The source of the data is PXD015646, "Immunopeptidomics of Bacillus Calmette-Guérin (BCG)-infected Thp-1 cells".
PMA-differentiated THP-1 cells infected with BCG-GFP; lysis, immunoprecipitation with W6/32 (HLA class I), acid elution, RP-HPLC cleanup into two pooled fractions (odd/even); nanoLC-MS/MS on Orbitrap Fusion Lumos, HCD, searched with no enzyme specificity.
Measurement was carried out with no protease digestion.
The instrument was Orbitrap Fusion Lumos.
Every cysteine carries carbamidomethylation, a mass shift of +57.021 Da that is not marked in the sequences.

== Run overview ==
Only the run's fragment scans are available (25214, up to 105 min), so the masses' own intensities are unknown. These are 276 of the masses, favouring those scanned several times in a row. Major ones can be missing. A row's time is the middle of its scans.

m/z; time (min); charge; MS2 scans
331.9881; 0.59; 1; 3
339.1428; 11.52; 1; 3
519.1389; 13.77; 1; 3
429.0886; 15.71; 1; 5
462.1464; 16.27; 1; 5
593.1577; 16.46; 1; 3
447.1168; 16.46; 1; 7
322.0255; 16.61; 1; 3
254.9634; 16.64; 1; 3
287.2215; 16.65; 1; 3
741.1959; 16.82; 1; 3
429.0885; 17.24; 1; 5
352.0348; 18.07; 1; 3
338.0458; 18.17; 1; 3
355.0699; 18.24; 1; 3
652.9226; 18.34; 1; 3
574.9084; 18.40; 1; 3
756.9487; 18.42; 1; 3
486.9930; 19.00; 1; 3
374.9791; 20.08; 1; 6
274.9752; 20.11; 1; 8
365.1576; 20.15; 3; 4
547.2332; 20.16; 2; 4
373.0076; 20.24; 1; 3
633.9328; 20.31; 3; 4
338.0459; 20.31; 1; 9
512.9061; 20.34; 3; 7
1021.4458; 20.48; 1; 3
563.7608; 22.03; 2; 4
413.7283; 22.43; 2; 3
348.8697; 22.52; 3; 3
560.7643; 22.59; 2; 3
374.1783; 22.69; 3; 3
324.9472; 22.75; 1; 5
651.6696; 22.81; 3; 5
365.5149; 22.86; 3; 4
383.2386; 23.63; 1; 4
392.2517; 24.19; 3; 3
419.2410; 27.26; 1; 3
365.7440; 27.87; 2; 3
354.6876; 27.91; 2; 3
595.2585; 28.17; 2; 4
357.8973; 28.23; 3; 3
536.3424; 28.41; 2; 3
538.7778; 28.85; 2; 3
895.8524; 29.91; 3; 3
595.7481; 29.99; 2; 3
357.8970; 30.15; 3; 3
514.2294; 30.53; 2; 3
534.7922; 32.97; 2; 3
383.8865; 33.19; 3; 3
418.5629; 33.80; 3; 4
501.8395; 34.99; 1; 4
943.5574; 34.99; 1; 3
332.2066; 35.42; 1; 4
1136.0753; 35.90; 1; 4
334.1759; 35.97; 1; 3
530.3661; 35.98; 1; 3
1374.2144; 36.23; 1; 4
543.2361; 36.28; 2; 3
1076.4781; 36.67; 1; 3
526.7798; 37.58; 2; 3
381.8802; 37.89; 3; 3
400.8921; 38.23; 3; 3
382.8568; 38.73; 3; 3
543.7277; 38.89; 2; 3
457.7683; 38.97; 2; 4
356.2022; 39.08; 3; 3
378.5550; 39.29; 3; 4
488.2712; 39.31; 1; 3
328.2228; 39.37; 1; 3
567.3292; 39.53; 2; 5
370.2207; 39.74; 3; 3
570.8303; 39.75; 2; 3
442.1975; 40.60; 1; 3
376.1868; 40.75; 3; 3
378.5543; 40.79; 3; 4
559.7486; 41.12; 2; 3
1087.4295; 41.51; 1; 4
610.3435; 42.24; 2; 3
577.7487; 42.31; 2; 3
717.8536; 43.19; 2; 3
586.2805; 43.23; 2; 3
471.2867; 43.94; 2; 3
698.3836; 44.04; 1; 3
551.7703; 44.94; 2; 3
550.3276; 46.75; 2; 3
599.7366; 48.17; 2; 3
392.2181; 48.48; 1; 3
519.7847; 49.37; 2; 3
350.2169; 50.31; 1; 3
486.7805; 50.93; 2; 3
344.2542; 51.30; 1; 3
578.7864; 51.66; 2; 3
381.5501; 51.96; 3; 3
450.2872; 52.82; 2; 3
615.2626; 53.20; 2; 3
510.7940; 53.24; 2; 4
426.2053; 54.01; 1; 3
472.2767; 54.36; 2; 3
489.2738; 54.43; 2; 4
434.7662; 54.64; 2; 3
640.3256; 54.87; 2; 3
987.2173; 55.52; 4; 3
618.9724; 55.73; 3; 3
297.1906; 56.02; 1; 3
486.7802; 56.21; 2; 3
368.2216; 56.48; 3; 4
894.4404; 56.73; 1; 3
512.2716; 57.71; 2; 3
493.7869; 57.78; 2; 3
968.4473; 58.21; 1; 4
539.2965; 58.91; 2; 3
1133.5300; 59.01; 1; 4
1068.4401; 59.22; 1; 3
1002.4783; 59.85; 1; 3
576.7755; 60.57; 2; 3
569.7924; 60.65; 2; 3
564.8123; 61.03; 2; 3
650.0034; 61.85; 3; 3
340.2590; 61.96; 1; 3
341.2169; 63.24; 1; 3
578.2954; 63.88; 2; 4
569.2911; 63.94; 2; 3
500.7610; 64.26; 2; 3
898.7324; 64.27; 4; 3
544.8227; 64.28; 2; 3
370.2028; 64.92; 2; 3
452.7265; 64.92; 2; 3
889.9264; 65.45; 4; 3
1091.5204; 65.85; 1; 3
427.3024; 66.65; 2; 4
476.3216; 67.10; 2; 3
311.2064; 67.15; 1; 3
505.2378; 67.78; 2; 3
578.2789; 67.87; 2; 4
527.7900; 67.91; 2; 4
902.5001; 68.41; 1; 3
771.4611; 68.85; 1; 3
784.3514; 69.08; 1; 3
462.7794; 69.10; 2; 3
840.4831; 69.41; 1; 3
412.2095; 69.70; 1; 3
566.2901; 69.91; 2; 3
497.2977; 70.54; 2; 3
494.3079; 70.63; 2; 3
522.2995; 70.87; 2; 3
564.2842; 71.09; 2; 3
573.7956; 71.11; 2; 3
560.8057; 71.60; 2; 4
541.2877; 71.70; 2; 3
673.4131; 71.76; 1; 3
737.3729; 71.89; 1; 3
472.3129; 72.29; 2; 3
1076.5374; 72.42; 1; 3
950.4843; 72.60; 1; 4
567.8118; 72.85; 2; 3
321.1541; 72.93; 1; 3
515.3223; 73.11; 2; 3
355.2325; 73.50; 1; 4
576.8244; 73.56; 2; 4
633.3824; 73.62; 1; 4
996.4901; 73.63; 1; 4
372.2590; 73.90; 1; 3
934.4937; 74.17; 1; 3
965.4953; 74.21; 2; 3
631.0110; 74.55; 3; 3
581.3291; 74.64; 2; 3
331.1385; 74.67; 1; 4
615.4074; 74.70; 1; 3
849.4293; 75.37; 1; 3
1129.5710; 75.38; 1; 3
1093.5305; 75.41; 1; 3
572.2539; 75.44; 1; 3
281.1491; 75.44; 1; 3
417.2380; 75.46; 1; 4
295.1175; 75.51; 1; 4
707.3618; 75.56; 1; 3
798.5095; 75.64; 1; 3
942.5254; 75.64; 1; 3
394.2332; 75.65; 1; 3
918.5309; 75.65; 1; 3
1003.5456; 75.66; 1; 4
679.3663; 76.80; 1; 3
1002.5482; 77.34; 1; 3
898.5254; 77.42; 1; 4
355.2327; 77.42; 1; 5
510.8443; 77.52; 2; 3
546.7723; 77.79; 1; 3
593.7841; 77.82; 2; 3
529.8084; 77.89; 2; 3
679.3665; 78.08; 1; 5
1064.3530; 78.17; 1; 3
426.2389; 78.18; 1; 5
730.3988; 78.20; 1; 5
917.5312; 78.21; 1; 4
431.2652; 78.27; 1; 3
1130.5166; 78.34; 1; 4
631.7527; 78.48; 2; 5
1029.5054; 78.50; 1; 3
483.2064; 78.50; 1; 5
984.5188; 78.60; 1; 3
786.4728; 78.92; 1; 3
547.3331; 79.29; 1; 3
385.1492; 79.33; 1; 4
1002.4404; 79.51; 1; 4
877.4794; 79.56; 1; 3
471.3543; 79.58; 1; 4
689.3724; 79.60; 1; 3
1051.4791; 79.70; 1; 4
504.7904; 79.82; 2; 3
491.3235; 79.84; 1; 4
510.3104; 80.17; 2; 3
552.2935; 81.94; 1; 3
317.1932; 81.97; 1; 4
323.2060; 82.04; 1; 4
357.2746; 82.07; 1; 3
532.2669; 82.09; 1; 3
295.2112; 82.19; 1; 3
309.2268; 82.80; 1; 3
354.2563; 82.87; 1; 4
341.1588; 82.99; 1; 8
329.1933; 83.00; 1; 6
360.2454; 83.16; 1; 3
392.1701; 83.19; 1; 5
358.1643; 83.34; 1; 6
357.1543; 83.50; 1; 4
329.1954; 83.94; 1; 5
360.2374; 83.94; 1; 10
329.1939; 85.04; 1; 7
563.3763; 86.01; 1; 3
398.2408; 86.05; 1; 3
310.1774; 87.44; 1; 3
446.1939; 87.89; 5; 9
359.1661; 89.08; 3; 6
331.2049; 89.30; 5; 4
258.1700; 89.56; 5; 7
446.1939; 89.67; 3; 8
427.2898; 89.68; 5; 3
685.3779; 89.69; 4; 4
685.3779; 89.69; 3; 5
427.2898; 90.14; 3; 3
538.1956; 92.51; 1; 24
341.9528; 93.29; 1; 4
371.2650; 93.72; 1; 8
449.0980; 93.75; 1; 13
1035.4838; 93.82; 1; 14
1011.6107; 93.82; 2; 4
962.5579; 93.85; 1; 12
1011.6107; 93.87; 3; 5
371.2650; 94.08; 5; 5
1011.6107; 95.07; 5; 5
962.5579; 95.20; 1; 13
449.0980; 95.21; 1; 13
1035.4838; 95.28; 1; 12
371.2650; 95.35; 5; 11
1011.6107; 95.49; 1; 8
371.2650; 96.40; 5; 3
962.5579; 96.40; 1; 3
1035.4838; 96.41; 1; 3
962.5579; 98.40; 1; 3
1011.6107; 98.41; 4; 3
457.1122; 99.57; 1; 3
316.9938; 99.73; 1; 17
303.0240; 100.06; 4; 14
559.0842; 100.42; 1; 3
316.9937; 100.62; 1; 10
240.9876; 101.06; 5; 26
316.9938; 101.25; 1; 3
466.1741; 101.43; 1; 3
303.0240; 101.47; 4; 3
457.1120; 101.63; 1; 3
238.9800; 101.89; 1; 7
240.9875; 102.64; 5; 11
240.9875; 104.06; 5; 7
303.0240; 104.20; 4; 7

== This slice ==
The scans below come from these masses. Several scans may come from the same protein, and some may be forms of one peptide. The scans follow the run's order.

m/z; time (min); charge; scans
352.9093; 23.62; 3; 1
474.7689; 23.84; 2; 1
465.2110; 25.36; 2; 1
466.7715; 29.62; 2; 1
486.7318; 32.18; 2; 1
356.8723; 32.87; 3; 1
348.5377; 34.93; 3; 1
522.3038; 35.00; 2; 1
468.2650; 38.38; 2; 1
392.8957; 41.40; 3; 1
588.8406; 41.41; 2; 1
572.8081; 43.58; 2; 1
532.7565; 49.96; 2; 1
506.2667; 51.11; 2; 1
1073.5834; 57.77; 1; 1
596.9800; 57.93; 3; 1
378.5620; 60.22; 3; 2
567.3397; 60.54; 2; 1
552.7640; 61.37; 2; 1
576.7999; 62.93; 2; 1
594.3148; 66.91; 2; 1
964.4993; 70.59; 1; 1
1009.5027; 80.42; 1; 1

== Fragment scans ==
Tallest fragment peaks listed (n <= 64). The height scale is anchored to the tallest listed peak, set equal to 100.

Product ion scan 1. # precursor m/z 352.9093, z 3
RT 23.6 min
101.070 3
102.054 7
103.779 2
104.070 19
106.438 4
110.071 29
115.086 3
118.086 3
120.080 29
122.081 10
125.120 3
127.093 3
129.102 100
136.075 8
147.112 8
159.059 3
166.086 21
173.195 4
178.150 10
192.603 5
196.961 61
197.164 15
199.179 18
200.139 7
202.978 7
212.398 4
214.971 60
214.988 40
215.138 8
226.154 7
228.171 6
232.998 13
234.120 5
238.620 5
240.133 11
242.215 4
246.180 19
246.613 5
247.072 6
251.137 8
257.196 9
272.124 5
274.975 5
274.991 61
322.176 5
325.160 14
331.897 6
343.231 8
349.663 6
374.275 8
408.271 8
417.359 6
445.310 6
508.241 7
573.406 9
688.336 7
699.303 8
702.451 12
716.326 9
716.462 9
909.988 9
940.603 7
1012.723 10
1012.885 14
Assignment: KLLEKAKKV
Estimated confidence: 0.90
Annotation: E immonium = 102.054 | y1 = 118.086 | y2-H2O = 228.171 | y2 = 246.180 | y3 = 374.275 | y7++ = 408.271 | y4 = 445.310 | y5 = 573.406 | y6 = 702.451

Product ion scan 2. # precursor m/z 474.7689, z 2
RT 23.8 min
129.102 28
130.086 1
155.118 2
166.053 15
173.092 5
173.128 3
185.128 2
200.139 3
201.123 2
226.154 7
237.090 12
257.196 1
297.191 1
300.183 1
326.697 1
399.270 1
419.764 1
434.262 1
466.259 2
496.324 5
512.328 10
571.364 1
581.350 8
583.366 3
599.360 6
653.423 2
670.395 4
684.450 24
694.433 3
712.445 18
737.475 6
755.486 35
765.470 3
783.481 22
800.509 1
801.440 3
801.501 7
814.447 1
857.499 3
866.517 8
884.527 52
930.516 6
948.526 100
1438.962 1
Assignment: RAVGKSLAM(+15.99)
Estimated confidence: 0.99
Annotation: y1 = 166.053 | y2-CH4SO = 173.092 | y2 = 237.090 | b6++ = 300.183 | b5 = 512.328 | a6 = 571.364 | b6-H2O = 581.350 | b6 = 599.360 | a7 = 684.450 | b7-H2O = 694.433 | b7 = 712.445 | a8 = 755.486 | b8-H2O = 765.470 | b8 = 783.481 | p = 948.526

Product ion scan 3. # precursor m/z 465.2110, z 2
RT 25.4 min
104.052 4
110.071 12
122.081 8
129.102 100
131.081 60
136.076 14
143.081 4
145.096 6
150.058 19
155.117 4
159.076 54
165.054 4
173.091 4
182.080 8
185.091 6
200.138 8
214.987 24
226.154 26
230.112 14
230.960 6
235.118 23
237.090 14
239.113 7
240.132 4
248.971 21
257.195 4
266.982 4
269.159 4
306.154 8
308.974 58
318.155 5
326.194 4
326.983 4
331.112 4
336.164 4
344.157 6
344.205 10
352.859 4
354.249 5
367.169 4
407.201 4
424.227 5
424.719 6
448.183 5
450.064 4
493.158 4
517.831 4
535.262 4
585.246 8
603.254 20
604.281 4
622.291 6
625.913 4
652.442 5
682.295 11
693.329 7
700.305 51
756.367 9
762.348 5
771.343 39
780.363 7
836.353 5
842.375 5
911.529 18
Assignment: SAAPHTQSM
Estimated confidence: 0.99
Annotation: M immonium = 104.052 | H immonium = 110.071 | a2 = 131.081 | int(AA) = 143.081 | y1 = 150.058 | b2 = 159.076 | b3 = 230.112 | int(PH) = 235.118 | y2 = 237.090 | int(HT) = 239.113 | int(AAP) = 240.132 | int(APH) = 306.154 | int(PHT-H2O) = 318.155 | int(PHT) = 336.164 | int(HTQ) = 367.169 | int(APHT) = 407.201 | y4-H2O = 448.183 | y5-H2O = 585.246 | y5 = 603.254 | y6-H2O = 682.295 | b7 = 693.329 | y6 = 700.305 | b8-H2O = 762.348 | y7 = 771.343 | b8 = 780.363 | y8 = 842.375

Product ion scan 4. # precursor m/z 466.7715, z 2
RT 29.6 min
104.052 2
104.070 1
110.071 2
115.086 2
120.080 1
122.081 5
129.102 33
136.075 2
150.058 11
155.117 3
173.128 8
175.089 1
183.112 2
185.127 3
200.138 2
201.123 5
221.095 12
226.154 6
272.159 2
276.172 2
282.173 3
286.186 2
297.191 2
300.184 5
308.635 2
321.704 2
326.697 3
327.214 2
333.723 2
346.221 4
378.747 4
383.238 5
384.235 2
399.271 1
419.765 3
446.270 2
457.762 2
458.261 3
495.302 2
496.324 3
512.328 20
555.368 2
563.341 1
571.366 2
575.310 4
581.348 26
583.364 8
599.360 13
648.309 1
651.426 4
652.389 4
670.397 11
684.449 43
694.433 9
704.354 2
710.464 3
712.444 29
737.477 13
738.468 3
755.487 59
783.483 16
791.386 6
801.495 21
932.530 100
Relative to scan 2, this peptide measures about 15.99 Da lighter. The peaks in common include that scan's b5, b6, b6++, b7 and b8. Moved by the same mass: that scan's y1 to 150.058, y2 to 221.095.
Assignment: RAVGKSLAM
Estimated confidence: 0.99
Annotation: M immonium = 104.052 | y1 = 150.058 | y2 = 221.095 | int(SLA) = 272.159 | b6++ = 300.184 | b3 = 327.214 | b8-H2O++ = 383.238 | b4 = 384.235 | p-H2O++ = 457.762 | p-NH3++ = 458.261 | b5-NH3 = 495.302 | b5 = 512.328 | a6 = 571.366 | b6-H2O = 581.348 | b6 = 599.360 | a7 = 684.449 | b7-H2O = 694.433 | b7 = 712.444 | a8 = 755.487 | b8 = 783.483 | p = 932.530

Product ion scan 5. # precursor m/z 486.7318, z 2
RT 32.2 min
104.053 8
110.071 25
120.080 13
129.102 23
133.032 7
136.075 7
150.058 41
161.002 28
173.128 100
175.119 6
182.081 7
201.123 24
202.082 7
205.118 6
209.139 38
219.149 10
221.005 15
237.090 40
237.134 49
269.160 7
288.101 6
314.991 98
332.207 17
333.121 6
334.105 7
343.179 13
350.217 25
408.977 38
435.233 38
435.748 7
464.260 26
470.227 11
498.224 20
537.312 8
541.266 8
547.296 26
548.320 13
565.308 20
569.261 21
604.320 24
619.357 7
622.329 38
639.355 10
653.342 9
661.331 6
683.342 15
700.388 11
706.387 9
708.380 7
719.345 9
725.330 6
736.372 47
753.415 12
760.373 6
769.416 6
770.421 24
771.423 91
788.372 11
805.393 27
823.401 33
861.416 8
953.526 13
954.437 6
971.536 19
Assignment: HVINTGNSM
Estimated confidence: 0.99
Annotation: M immonium = 104.053 | H immonium = 110.071 | y1 = 150.058 | a2 = 209.139 | y2 = 237.090 | b2 = 237.134 | b3-H2O = 332.207 | y3-H2O = 333.121 | y3-NH3 = 334.105 | b3 = 350.217 | b4 = 464.260 | a5 = 537.312 | b5-H2O = 547.296 | b5 = 565.308 | b6-H2O = 604.320 | b6 = 622.329 | a7 = 708.380 | b7-NH3 = 719.345 | b7 = 736.372 | b8-H2O = 805.393 | b8 = 823.401

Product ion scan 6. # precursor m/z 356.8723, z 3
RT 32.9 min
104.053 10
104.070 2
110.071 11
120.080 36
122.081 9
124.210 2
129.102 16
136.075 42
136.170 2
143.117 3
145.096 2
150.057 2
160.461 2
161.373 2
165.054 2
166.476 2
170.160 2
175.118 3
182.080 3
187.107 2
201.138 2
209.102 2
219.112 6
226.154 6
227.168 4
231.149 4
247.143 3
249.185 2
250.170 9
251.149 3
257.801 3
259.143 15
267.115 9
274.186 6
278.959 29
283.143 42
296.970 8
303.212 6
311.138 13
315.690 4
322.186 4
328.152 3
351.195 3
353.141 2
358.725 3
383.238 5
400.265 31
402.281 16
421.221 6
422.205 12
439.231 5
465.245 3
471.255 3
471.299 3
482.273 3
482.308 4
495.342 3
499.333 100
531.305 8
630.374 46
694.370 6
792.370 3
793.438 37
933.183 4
Assignment: KFYMPKRV
Estimated confidence: 0.99
Annotation: M immonium = 104.053 | F immonium = 120.080 | Y immonium = 136.075 | int(PK) = 226.154 | y4++ = 250.170 | b2-NH3 = 259.143 | y2 = 274.186 | int(FY-CO) = 283.143 | int(FY) = 311.138 | y5++ = 315.690 | p-NH3+++ = 351.195 | y3 = 402.281 | b3-H2O = 421.221 | b3-NH3 = 422.205 | b3 = 439.231 | y4-NH3 = 482.308 | y4 = 499.333 | y5 = 630.374 | y6 = 793.438

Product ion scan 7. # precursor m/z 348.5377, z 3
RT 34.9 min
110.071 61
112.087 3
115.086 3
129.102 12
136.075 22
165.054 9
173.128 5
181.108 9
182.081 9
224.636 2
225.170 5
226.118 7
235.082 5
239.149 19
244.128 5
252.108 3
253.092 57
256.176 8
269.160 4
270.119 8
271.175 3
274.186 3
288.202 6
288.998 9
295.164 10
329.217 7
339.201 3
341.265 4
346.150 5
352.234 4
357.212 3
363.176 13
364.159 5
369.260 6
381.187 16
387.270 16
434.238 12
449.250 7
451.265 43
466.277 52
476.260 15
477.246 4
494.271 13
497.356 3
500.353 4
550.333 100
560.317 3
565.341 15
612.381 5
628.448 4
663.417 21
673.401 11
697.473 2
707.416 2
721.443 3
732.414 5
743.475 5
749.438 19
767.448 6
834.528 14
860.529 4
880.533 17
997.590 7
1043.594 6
Assignment: HDKLVRLY
Estimated confidence: 0.99
Annotation: H immonium = 110.071 | R-NH3 immonium = 112.087 | Y immonium = 136.075 | y1 = 182.081 | b2-H2O = 235.082 | int(DK) = 244.128 | b2 = 253.092 | int(VR) = 256.176 | y2 = 295.164 | int(DKL) = 357.212 | b3-H2O = 363.176 | b3-NH3 = 364.159 | int(LVR) = 369.260 | b3 = 381.187 | y3-NH3 = 434.238 | y3 = 451.265 | a4 = 466.277 | b4-H2O = 476.260 | b4-NH3 = 477.246 | b4 = 494.271 | int(KLVR) = 497.356 | y4 = 550.333 | y5 = 663.417 | a6 = 721.443 | b6-NH3 = 732.414 | b6 = 749.438 | p = 1043.594

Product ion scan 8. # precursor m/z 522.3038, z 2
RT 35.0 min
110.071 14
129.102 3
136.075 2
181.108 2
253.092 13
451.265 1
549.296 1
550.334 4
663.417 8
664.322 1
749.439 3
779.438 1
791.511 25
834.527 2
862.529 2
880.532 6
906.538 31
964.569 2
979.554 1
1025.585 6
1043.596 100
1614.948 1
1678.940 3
The same neutral mass as scan 7, at another charge and at about the same time. Recurring here: that scan's b2, b6, y3, y4 and y5.
Assignment: HDKLVRLY
Estimated confidence: 0.99
Annotation: H immonium = 110.071 | Y immonium = 136.075 | b2 = 253.092 | y3 = 451.265 | y4 = 550.334 | y5 = 663.417 | b6 = 749.439 | y6 = 791.511 | a7 = 834.527 | b7 = 862.529 | y7 = 906.538 | p = 1043.596

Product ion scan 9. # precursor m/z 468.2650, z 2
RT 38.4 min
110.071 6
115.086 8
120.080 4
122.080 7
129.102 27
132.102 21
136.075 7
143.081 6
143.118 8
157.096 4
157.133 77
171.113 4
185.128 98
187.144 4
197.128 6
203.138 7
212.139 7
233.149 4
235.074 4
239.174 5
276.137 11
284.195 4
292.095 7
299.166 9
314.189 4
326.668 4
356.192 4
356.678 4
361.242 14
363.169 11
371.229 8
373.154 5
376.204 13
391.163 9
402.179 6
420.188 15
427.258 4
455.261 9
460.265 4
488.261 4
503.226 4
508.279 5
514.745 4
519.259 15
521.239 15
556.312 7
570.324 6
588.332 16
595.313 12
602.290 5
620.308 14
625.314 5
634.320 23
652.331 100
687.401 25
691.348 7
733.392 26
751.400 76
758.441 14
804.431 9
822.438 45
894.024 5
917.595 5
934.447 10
Assignment: LAVGSM(+15.99)KTL
Estimated confidence: 0.99
Annotation: int(VG-CO) = 129.102 | y1 = 132.102 | int(AV-CO) = 143.118 | int(VG) = 157.096 | a2 = 157.133 | int(AV) = 171.113 | b2 = 185.128 | y2 = 233.149 | int(SM(+15.99)) = 235.074 | int(M(+15.99)K) = 276.137 | b3 = 284.195 | int(GSM(+15.99)) = 292.095 | y6++ = 326.668 | y3 = 361.242 | int(SM(+15.99)K) = 363.169 | y7++ = 376.204 | int(VGSM(+15.99)) = 391.163 | int(GSM(+15.99)K) = 420.188 | y4 = 508.279 | y6-CH4SO = 588.332 | y5 = 595.313 | y6-H2O = 634.320 | y6 = 652.331 | y7-CH4SO = 687.401 | y7-H2O = 733.392 | y7 = 751.400 | y8-CH4SO = 758.441 | b8 = 804.431 | y8 = 822.438

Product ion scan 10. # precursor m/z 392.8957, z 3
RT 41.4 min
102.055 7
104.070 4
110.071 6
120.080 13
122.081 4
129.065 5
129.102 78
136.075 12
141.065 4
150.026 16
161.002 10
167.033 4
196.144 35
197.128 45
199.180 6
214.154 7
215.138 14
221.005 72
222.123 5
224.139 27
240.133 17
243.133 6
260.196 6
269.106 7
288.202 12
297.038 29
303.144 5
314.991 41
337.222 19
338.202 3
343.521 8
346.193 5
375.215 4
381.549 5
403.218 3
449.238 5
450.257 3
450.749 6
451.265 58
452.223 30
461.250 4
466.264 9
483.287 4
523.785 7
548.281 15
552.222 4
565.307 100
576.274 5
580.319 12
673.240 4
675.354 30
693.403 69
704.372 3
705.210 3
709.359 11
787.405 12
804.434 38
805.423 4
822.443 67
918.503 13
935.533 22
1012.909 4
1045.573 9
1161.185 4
Assignment: QLLEKNYRI
Estimated confidence: 0.99
Annotation: E immonium = 102.055 | Y immonium = 136.075 | a2 = 214.154 | int(LE-CO) = 215.138 | b2-H2O = 224.139 | int(LE) = 243.133 | y2 = 288.202 | b3-H2O = 337.222 | b3-NH3 = 338.202 | y3 = 451.265 | b4-H2O = 466.264 | y4-NH3 = 548.281 | y4 = 565.307 | y5 = 693.403 | y6-H2O = 804.434 | y6-NH3 = 805.423 | y6 = 822.443 | y7-NH3 = 918.503 | y7 = 935.533 | b8 = 1045.573

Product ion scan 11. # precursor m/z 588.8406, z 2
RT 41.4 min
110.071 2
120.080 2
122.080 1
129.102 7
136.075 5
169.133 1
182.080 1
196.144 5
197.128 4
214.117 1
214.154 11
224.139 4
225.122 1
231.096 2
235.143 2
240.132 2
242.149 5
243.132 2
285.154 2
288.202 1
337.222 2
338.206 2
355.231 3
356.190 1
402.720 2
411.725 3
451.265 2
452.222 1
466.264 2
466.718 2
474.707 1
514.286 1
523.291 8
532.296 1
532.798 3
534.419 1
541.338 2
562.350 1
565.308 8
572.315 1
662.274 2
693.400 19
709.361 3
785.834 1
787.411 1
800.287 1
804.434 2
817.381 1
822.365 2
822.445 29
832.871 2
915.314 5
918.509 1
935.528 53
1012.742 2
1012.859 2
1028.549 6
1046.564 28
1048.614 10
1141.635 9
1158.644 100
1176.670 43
The same neutral mass as scan 10, at another charge and at about the same time. Shared peaks include that scan's y2, y3, y4, y5, y6 and y7.
Assignment: QLLEKNYRI
Estimated confidence: 0.99
Annotation: Y immonium = 136.075 | a2 = 214.154 | b2-H2O = 224.139 | b2-NH3 = 225.122 | b2 = 242.149 | int(LE) = 243.132 | y2 = 288.202 | b3-H2O = 337.222 | b3-NH3 = 338.206 | b3 = 355.231 | y6-H2O++ = 402.720 | y6++ = 411.725 | y3 = 451.265 | b4-H2O = 466.264 | b8-H2O++ = 514.286 | b8++ = 523.291 | y4 = 565.308 | y5 = 693.400 | y6-H2O = 804.434 | y6 = 822.445 | y7-NH3 = 918.509 | y7 = 935.528 | b8-NH3 = 1028.549 | y8 = 1048.614 | p = 1176.670

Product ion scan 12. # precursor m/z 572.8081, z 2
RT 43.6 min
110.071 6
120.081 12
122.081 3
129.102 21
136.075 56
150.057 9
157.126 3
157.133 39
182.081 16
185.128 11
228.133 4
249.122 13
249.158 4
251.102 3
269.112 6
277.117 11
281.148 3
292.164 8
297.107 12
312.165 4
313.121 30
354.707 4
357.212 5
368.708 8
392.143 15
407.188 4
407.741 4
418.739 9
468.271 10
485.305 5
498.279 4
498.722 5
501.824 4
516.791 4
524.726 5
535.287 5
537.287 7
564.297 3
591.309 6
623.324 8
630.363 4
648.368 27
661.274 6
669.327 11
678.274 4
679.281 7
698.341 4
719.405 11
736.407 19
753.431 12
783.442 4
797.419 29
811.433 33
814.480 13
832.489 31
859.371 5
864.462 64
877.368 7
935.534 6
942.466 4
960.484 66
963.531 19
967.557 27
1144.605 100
Assignment: ALYKDKIYM
Estimated confidence: 0.99
Annotation: Y immonium = 136.075 | y1 = 150.057 | a2 = 157.133 | b2 = 185.128 | y2 = 313.121 | int(DKI) = 357.212 | int(YKD) = 407.188 | b7-H2O++ = 407.741 | int(KDKI) = 485.305 | b8++ = 498.279 | int(YKDK) = 535.287 | y8++ = 537.287 | p-NH3++ = 564.297 | b5 = 591.309 | y5 = 669.327 | b6 = 719.405 | y6 = 797.419 | b7-H2O = 814.480 | b7 = 832.489 | y7-H2O = 942.466 | y7 = 960.484 | p = 1144.605

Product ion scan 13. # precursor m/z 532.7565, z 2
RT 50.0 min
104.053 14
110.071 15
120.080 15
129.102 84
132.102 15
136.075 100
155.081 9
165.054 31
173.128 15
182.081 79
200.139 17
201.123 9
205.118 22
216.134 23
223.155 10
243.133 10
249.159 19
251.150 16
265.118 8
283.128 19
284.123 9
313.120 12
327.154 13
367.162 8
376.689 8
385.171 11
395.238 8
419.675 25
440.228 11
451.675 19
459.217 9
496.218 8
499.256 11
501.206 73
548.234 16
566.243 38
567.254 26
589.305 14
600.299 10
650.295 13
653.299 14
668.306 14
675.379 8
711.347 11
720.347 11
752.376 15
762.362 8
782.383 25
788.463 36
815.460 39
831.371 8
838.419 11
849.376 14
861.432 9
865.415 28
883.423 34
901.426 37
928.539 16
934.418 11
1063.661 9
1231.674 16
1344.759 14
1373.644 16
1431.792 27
Assignment: SKPWPDATY
Estimated confidence: 0.90
Annotation: Y immonium = 136.075 | y1 = 182.081 | b2 = 216.134 | y2-H2O = 265.118 | y2 = 283.128 | int(PDA) = 284.123 | int(PDAT) = 385.171 | int(PWPD) = 496.218 | y5-H2O = 548.234 | y5 = 566.243 | int(PWPDA) = 567.254 | int(PWPDAT) = 668.306 | b6 = 711.347 | b7 = 782.383 | y7-H2O = 831.371 | y7 = 849.376 | b8-H2O = 865.415 | b8 = 883.423

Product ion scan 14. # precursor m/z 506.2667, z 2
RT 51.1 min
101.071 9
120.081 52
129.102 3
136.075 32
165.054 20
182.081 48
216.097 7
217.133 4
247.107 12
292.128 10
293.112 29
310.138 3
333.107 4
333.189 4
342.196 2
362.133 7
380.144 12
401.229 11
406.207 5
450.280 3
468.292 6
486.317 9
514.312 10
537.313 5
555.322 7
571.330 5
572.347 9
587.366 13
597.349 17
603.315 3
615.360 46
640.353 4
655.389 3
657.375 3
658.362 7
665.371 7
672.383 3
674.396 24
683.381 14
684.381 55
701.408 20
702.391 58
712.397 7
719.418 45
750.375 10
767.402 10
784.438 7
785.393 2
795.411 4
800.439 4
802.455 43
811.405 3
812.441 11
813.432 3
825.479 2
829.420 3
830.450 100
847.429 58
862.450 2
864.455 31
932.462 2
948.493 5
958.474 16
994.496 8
Assignment: FPRITSQY
Estimated confidence: 0.99
Annotation: Q immonium = 101.071 | F immonium = 120.081 | Y immonium = 136.075 | y1 = 182.081 | int(SQ) = 216.097 | a2 = 217.133 | y2-H2O = 292.128 | y2-NH3 = 293.112 | y2 = 310.138 | y3-NH3 = 380.144 | b3 = 401.229 | int(PRIT) = 468.292 | a4 = 486.317 | b4 = 514.312 | int(PRITS) = 555.322 | a5 = 587.366 | b5-H2O = 597.349 | b5 = 615.360 | a6 = 674.396 | int(PRITSQ) = 683.381 | b6-H2O = 684.381 | b6 = 702.391 | y6-NH3 = 750.375 | y6 = 767.402 | a7 = 802.455 | b7-H2O = 812.441 | b7 = 830.450 | y7-NH3 = 847.429 | y7 = 864.455

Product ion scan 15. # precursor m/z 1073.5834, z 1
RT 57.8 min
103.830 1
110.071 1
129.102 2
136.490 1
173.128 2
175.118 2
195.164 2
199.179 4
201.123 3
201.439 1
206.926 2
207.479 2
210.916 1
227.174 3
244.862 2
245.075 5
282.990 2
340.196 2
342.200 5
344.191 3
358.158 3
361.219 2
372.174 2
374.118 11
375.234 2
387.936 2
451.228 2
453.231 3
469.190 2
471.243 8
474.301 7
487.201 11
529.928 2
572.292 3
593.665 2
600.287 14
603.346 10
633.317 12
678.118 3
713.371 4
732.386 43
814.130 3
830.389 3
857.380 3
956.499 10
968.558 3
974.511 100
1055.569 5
Assignment: LLDEEISRV
Estimated confidence: 0.99
Annotation: a2 = 199.179 | b2 = 227.174 | b3 = 342.200 | int(LDE) = 358.158 | y3 = 361.219 | int(EEI) = 372.174 | int(DEE) = 374.118 | b4-H2O = 453.231 | b4 = 471.243 | y4 = 474.301 | int(LDEE) = 487.201 | a5 = 572.292 | b5 = 600.287 | y5 = 603.346 | b6 = 713.371 | y6 = 732.386 | y7-NH3 = 830.389 | b8 = 956.499 | p-H2O = 1055.569

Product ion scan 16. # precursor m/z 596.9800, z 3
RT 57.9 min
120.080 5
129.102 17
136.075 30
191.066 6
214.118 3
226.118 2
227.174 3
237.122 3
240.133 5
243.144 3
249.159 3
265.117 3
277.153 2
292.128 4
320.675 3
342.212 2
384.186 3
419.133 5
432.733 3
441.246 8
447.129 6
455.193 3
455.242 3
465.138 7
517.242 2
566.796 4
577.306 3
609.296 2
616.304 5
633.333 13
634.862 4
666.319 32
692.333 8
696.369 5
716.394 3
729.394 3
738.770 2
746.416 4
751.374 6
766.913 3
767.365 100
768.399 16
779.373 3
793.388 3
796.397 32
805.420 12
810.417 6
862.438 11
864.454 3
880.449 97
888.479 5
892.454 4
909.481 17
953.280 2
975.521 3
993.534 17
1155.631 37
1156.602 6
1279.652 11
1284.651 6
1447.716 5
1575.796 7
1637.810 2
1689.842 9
Assignment: VNKYQYLLTGRVYDG
Estimated confidence: 0.99
Annotation: Y immonium = 136.075 | y2 = 191.066 | b2 = 214.118 | int(LL) = 227.174 | int(NK) = 243.144 | int(YL-CO) = 249.159 | int(YL) = 277.153 | int(YQ) = 292.128 | b3 = 342.212 | y7++ = 384.186 | int(YQY) = 455.193 | b7++ = 455.242 | y5 = 609.296 | b5-NH3 = 616.304 | b5 = 633.333 | y6 = 666.319 | y7 = 767.365 | a6 = 768.399 | b6-NH3 = 779.373 | b6 = 796.397 | y8-H2O = 862.438 | y8 = 880.449 | b7-NH3 = 892.454 | b7 = 909.481 | y9-H2O = 975.521 | y9 = 993.534 | y10 = 1156.602 | y11 = 1284.651 | y12 = 1447.716 | y14 = 1689.842

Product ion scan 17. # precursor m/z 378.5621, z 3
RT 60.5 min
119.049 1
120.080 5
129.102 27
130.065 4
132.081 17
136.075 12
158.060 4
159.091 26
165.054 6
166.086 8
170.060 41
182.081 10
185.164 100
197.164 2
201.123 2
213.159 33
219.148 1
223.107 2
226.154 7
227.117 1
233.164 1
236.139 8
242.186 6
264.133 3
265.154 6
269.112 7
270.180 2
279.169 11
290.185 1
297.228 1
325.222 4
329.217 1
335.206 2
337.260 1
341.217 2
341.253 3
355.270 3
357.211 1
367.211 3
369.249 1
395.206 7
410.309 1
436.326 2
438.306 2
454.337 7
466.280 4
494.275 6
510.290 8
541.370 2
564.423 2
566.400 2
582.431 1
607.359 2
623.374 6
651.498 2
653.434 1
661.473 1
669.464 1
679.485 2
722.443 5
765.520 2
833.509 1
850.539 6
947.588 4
Assignment: WPKVLKISY
Estimated confidence: 0.99
Annotation: Y immonium = 136.075 | W immonium = 159.091 | y1 = 182.081 | y2 = 269.112 | int(PKV) = 325.222 | int(KIS) = 329.217 | int(KVL) = 341.253 | int(LKI) = 355.270 | b3-NH3 = 395.206 | int(PKVL) = 438.306 | int(VLKI) = 454.337 | b4-NH3 = 494.275 | y4 = 510.290 | int(PKVLK) = 566.400 | b5-NH3 = 607.359 | y5 = 623.374 | int(PKVLKI) = 679.485 | y6 = 722.443 | y7-NH3 = 833.509 | y7 = 850.539 | y8 = 947.588

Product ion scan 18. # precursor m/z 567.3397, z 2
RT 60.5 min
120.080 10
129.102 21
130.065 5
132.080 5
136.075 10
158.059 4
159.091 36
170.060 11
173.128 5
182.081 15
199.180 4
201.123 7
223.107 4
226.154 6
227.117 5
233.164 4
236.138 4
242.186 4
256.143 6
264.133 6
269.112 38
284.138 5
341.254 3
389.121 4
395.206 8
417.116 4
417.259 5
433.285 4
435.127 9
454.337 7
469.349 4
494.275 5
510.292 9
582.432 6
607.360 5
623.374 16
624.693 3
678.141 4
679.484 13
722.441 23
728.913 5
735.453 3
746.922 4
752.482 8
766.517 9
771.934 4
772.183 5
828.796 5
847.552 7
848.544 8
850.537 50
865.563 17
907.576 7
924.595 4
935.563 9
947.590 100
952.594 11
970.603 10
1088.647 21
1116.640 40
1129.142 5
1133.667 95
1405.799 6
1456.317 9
Same neutral mass as scan 17, at another charge and at about the same time. Shared peaks include scan 17's y1, y2, y4, y5, y6, y7 and y8.
Assignment: WPKVLKISY
Estimated confidence: 0.99
Annotation: Y immonium = 136.075 | W immonium = 159.091 | int(IS-CO) = 173.128 | y1 = 182.081 | int(IS) = 201.123 | int(PK) = 226.154 | int(LK) = 242.186 | a2 = 256.143 | y2 = 269.112 | b2 = 284.138 | int(KVL) = 341.254 | b3-NH3 = 395.206 | y7-NH3++ = 417.259 | b7++ = 433.285 | int(VLKI) = 454.337 | int(KVLK) = 469.349 | b4-NH3 = 494.275 | y4 = 510.292 | b5-NH3 = 607.360 | y5 = 623.374 | int(PKVLKI) = 679.484 | y6 = 722.441 | b6-NH3 = 735.453 | b6 = 752.482 | b7-H2O = 847.552 | b7-NH3 = 848.544 | y7 = 850.537 | b7 = 865.563 | a8 = 924.595 | b8-NH3 = 935.563 | y8 = 947.590 | b8 = 952.594 | p = 1133.667

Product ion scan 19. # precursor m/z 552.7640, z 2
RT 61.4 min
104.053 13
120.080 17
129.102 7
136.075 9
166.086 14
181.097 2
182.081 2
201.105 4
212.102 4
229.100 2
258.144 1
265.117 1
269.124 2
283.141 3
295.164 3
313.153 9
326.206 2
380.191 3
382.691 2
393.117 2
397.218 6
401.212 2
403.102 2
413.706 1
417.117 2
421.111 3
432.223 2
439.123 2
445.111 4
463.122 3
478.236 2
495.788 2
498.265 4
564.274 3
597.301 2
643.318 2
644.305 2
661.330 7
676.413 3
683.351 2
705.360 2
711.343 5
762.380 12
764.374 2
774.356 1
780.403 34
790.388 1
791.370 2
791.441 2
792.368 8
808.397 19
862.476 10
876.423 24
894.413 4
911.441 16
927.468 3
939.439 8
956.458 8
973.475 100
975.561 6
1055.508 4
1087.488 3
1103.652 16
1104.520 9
Assignment: MPNGKTYFF
Estimated confidence: 0.99
Annotation: M immonium = 104.053 | F immonium = 120.080 | Y immonium = 136.075 | y1 = 166.086 | a2 = 201.105 | int(PN) = 212.102 | b2 = 229.100 | int(TY) = 265.117 | int(PNG) = 269.124 | y2 = 313.153 | int(PNGK) = 397.218 | int(NGKT) = 401.212 | y8-H2O++ = 478.236 | int(PNGKT) = 498.265 | int(PNGKTY) = 661.330 | y5 = 705.360 | y6 = 762.380 | a7 = 764.374 | b7-H2O = 774.356 | b7 = 792.368 | y7 = 876.423 | a8 = 911.441 | b8 = 939.439 | y8 = 973.475 | p = 1104.520

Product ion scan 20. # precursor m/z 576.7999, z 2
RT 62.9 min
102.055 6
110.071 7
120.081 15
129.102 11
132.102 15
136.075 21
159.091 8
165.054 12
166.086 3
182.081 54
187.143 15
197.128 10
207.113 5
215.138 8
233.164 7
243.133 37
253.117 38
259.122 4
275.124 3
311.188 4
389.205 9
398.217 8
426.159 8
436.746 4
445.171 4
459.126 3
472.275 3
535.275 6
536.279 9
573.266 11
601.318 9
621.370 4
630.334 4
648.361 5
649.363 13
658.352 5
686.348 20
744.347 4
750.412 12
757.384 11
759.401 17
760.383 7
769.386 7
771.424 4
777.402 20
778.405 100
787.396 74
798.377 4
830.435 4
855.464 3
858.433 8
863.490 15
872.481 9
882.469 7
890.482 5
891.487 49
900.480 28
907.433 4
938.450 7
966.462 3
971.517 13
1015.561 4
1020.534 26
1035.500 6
Assignment: TLKEEWIAY
Estimated confidence: 0.99
Annotation: E immonium = 102.055 | Y immonium = 136.075 | W immonium = 159.091 | y1 = 182.081 | a2 = 187.143 | b2-H2O = 197.128 | b2 = 215.138 | y2 = 253.117 | int(EEW) = 445.171 | b4 = 472.275 | int(KEEW) = 573.266 | b5 = 601.318 | a6 = 759.401 | b6-H2O = 769.386 | b6 = 787.396 | a7 = 872.481 | b7-H2O = 882.469 | b7 = 900.480 | y7 = 938.450 | b8 = 971.517
Likely co-fragmented peptide: FLHHLEIEL [z=2] - y1 = 132.102 | b3 = 398.217 | b4 = 535.275 | b5 = 648.361 | b6 = 777.402 | b7 = 890.482

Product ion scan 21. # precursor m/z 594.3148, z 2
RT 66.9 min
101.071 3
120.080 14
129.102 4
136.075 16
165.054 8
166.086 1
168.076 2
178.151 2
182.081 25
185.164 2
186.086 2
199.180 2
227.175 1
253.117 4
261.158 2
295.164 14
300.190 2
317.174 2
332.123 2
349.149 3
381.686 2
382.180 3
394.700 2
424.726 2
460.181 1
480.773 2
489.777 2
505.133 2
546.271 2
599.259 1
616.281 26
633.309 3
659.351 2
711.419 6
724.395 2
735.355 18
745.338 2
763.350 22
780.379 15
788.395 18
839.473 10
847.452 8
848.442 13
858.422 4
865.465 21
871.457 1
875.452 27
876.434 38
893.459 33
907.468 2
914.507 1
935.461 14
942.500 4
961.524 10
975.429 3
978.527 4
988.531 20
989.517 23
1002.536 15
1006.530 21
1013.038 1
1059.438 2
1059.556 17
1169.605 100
Assignment: QGYQRFLLY
Estimated confidence: 0.99
Annotation: a1 = 101.071 | F immonium = 120.080 | Y immonium = 136.075 | b2-H2O = 168.076 | y1 = 182.081 | b2 = 186.086 | int(LL-CO) = 199.180 | int(LL) = 227.175 | int(FL) = 261.158 | y2 = 295.164 | b3-NH3 = 332.123 | b3 = 349.149 | b6-H2O++ = 381.686 | b6-NH3++ = 382.180 | b4-NH3 = 460.181 | b5-NH3 = 616.281 | b5 = 633.309 | y5 = 711.419 | b6-NH3 = 763.350 | b6 = 780.379 | y6 = 839.473 | a7 = 865.465 | b7-H2O = 875.452 | b7-NH3 = 876.434 | b7 = 893.459 | b8-H2O = 988.531 | b8-NH3 = 989.517 | y7 = 1002.536 | y8 = 1059.556

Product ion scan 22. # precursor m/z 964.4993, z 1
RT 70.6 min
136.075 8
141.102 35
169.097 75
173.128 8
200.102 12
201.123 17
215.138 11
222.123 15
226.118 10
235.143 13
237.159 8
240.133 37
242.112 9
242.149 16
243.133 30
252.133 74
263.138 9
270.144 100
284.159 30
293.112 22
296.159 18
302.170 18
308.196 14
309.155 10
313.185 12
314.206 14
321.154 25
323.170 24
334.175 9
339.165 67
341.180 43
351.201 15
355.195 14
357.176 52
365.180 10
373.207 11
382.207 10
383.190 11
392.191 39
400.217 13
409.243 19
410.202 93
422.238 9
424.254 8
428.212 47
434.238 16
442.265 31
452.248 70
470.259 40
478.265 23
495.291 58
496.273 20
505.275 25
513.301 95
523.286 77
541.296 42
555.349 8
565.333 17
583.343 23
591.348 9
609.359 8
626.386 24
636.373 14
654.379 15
Assignment: APATSILEY
Estimated confidence: 0.99
Annotation: Y immonium = 136.075 | a2 = 141.102 | b2 = 169.097 | b3 = 240.133 | int(PAT-H2O) = 252.133 | int(PAT) = 270.144 | int(TSI-H2O) = 284.159 | y2-H2O = 293.112 | int(TSI) = 302.170 | a4 = 313.185 | int(SIL) = 314.206 | b4-H2O = 323.170 | b4 = 341.180 | int(PATS) = 357.176 | int(ATSI) = 373.207 | a5 = 400.217 | b5-H2O = 410.202 | b5 = 428.212 | int(PATSI) = 470.259 | a6 = 513.301 | b6-H2O = 523.286 | b6 = 541.296 | int(PATSIL) = 583.343 | a7 = 626.386 | b7-H2O = 636.373 | b7 = 654.379

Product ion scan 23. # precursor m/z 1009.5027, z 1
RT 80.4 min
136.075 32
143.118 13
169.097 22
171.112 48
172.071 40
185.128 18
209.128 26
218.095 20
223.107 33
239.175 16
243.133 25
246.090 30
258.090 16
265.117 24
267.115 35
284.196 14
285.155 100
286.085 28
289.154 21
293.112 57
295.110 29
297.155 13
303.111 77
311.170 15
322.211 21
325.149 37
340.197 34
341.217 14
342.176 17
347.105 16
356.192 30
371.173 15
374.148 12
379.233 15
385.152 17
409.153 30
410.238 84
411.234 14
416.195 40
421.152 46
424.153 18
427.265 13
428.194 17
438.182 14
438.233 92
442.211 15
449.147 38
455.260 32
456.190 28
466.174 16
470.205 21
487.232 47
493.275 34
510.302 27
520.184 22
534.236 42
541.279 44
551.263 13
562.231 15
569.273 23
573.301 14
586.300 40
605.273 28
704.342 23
Assignment: VALGNMYEL
Estimated confidence: 0.95
Annotation: Y immonium = 136.075 | a2 = 143.118 | b2 = 171.112 | y2-H2O = 243.133 | b3 = 284.196 | b4 = 341.217 | a5 = 427.265 | b5-NH3 = 438.233 | b5 = 455.260 | b6-NH3 = 569.273 | b6 = 586.300

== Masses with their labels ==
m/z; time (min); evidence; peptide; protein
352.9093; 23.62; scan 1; KLLEKAKKV; DIMT1
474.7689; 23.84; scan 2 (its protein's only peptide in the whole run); RAVGKSLAM(+15.99); ECHS1 (rests on one peptide)
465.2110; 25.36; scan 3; SAAPHTQSM; CNOT1
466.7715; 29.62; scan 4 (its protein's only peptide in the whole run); RAVGKSLAM; ECHS1 (rests on one peptide)
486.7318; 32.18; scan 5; HVINTGNSM; ITGA4
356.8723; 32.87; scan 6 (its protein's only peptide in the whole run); KFYMPKRV; MRPL16 (rests on one peptide)
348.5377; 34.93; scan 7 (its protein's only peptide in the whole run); HDKLVRLY; LYN (rests on one peptide)
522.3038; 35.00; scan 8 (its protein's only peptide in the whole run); HDKLVRLY; LYN (rests on one peptide)
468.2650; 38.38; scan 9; LAVGSM(+15.99)KTL; ITGA4
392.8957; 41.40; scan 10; QLLEKNYRI; DIMT1
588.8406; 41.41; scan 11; QLLEKNYRI; DIMT1
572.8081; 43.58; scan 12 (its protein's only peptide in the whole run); ALYKDKIYM; ATRN (rests on one peptide)
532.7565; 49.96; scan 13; SKPWPDATY; THRAP3
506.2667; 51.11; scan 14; FPRITSQY; AMPD3
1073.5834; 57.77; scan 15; LLDEEISRV; QKI
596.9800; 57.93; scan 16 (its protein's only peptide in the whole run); VNKYQYLLTGRVYDG; TIMP3 (rests on one peptide)
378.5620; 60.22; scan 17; WPKVLKISY; EPB41L3 (or a close relative)
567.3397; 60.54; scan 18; WPKVLKISY; EPB41L3 (or a close relative)
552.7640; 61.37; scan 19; MPNGKTYFF; MMP14
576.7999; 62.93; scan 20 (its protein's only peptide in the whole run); TLKEEWIAY; TNIK (rests on one peptide)
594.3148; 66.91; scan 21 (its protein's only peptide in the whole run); QGYQRFLLY; APOM (rests on one peptide)
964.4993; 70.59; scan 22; APATSILEY; QKI
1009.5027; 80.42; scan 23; VALGNMYEL; PARP1

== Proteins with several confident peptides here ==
- Scans 1, 10 and 11: 2 peptides of Dimethyladenosine transferase (DIMT1, Q9UNQ2, Homo sapiens). These scans cover residues 73-81 and 249-257 of its 313 residues.
- Scans 5 and 9: 2 peptides of Integrin alpha-4 (ITGA4, P13612, Homo sapiens). These scans cover residues 649-657 and 810-818 of its 1032 residues.
- Scans 15 and 22: 2 peptides of KH domain-containing RNA-binding protein QKI (QKI, Q96PU8, Homo sapiens). These scans cover residues 44-52 and 295-303 of its 341 residues.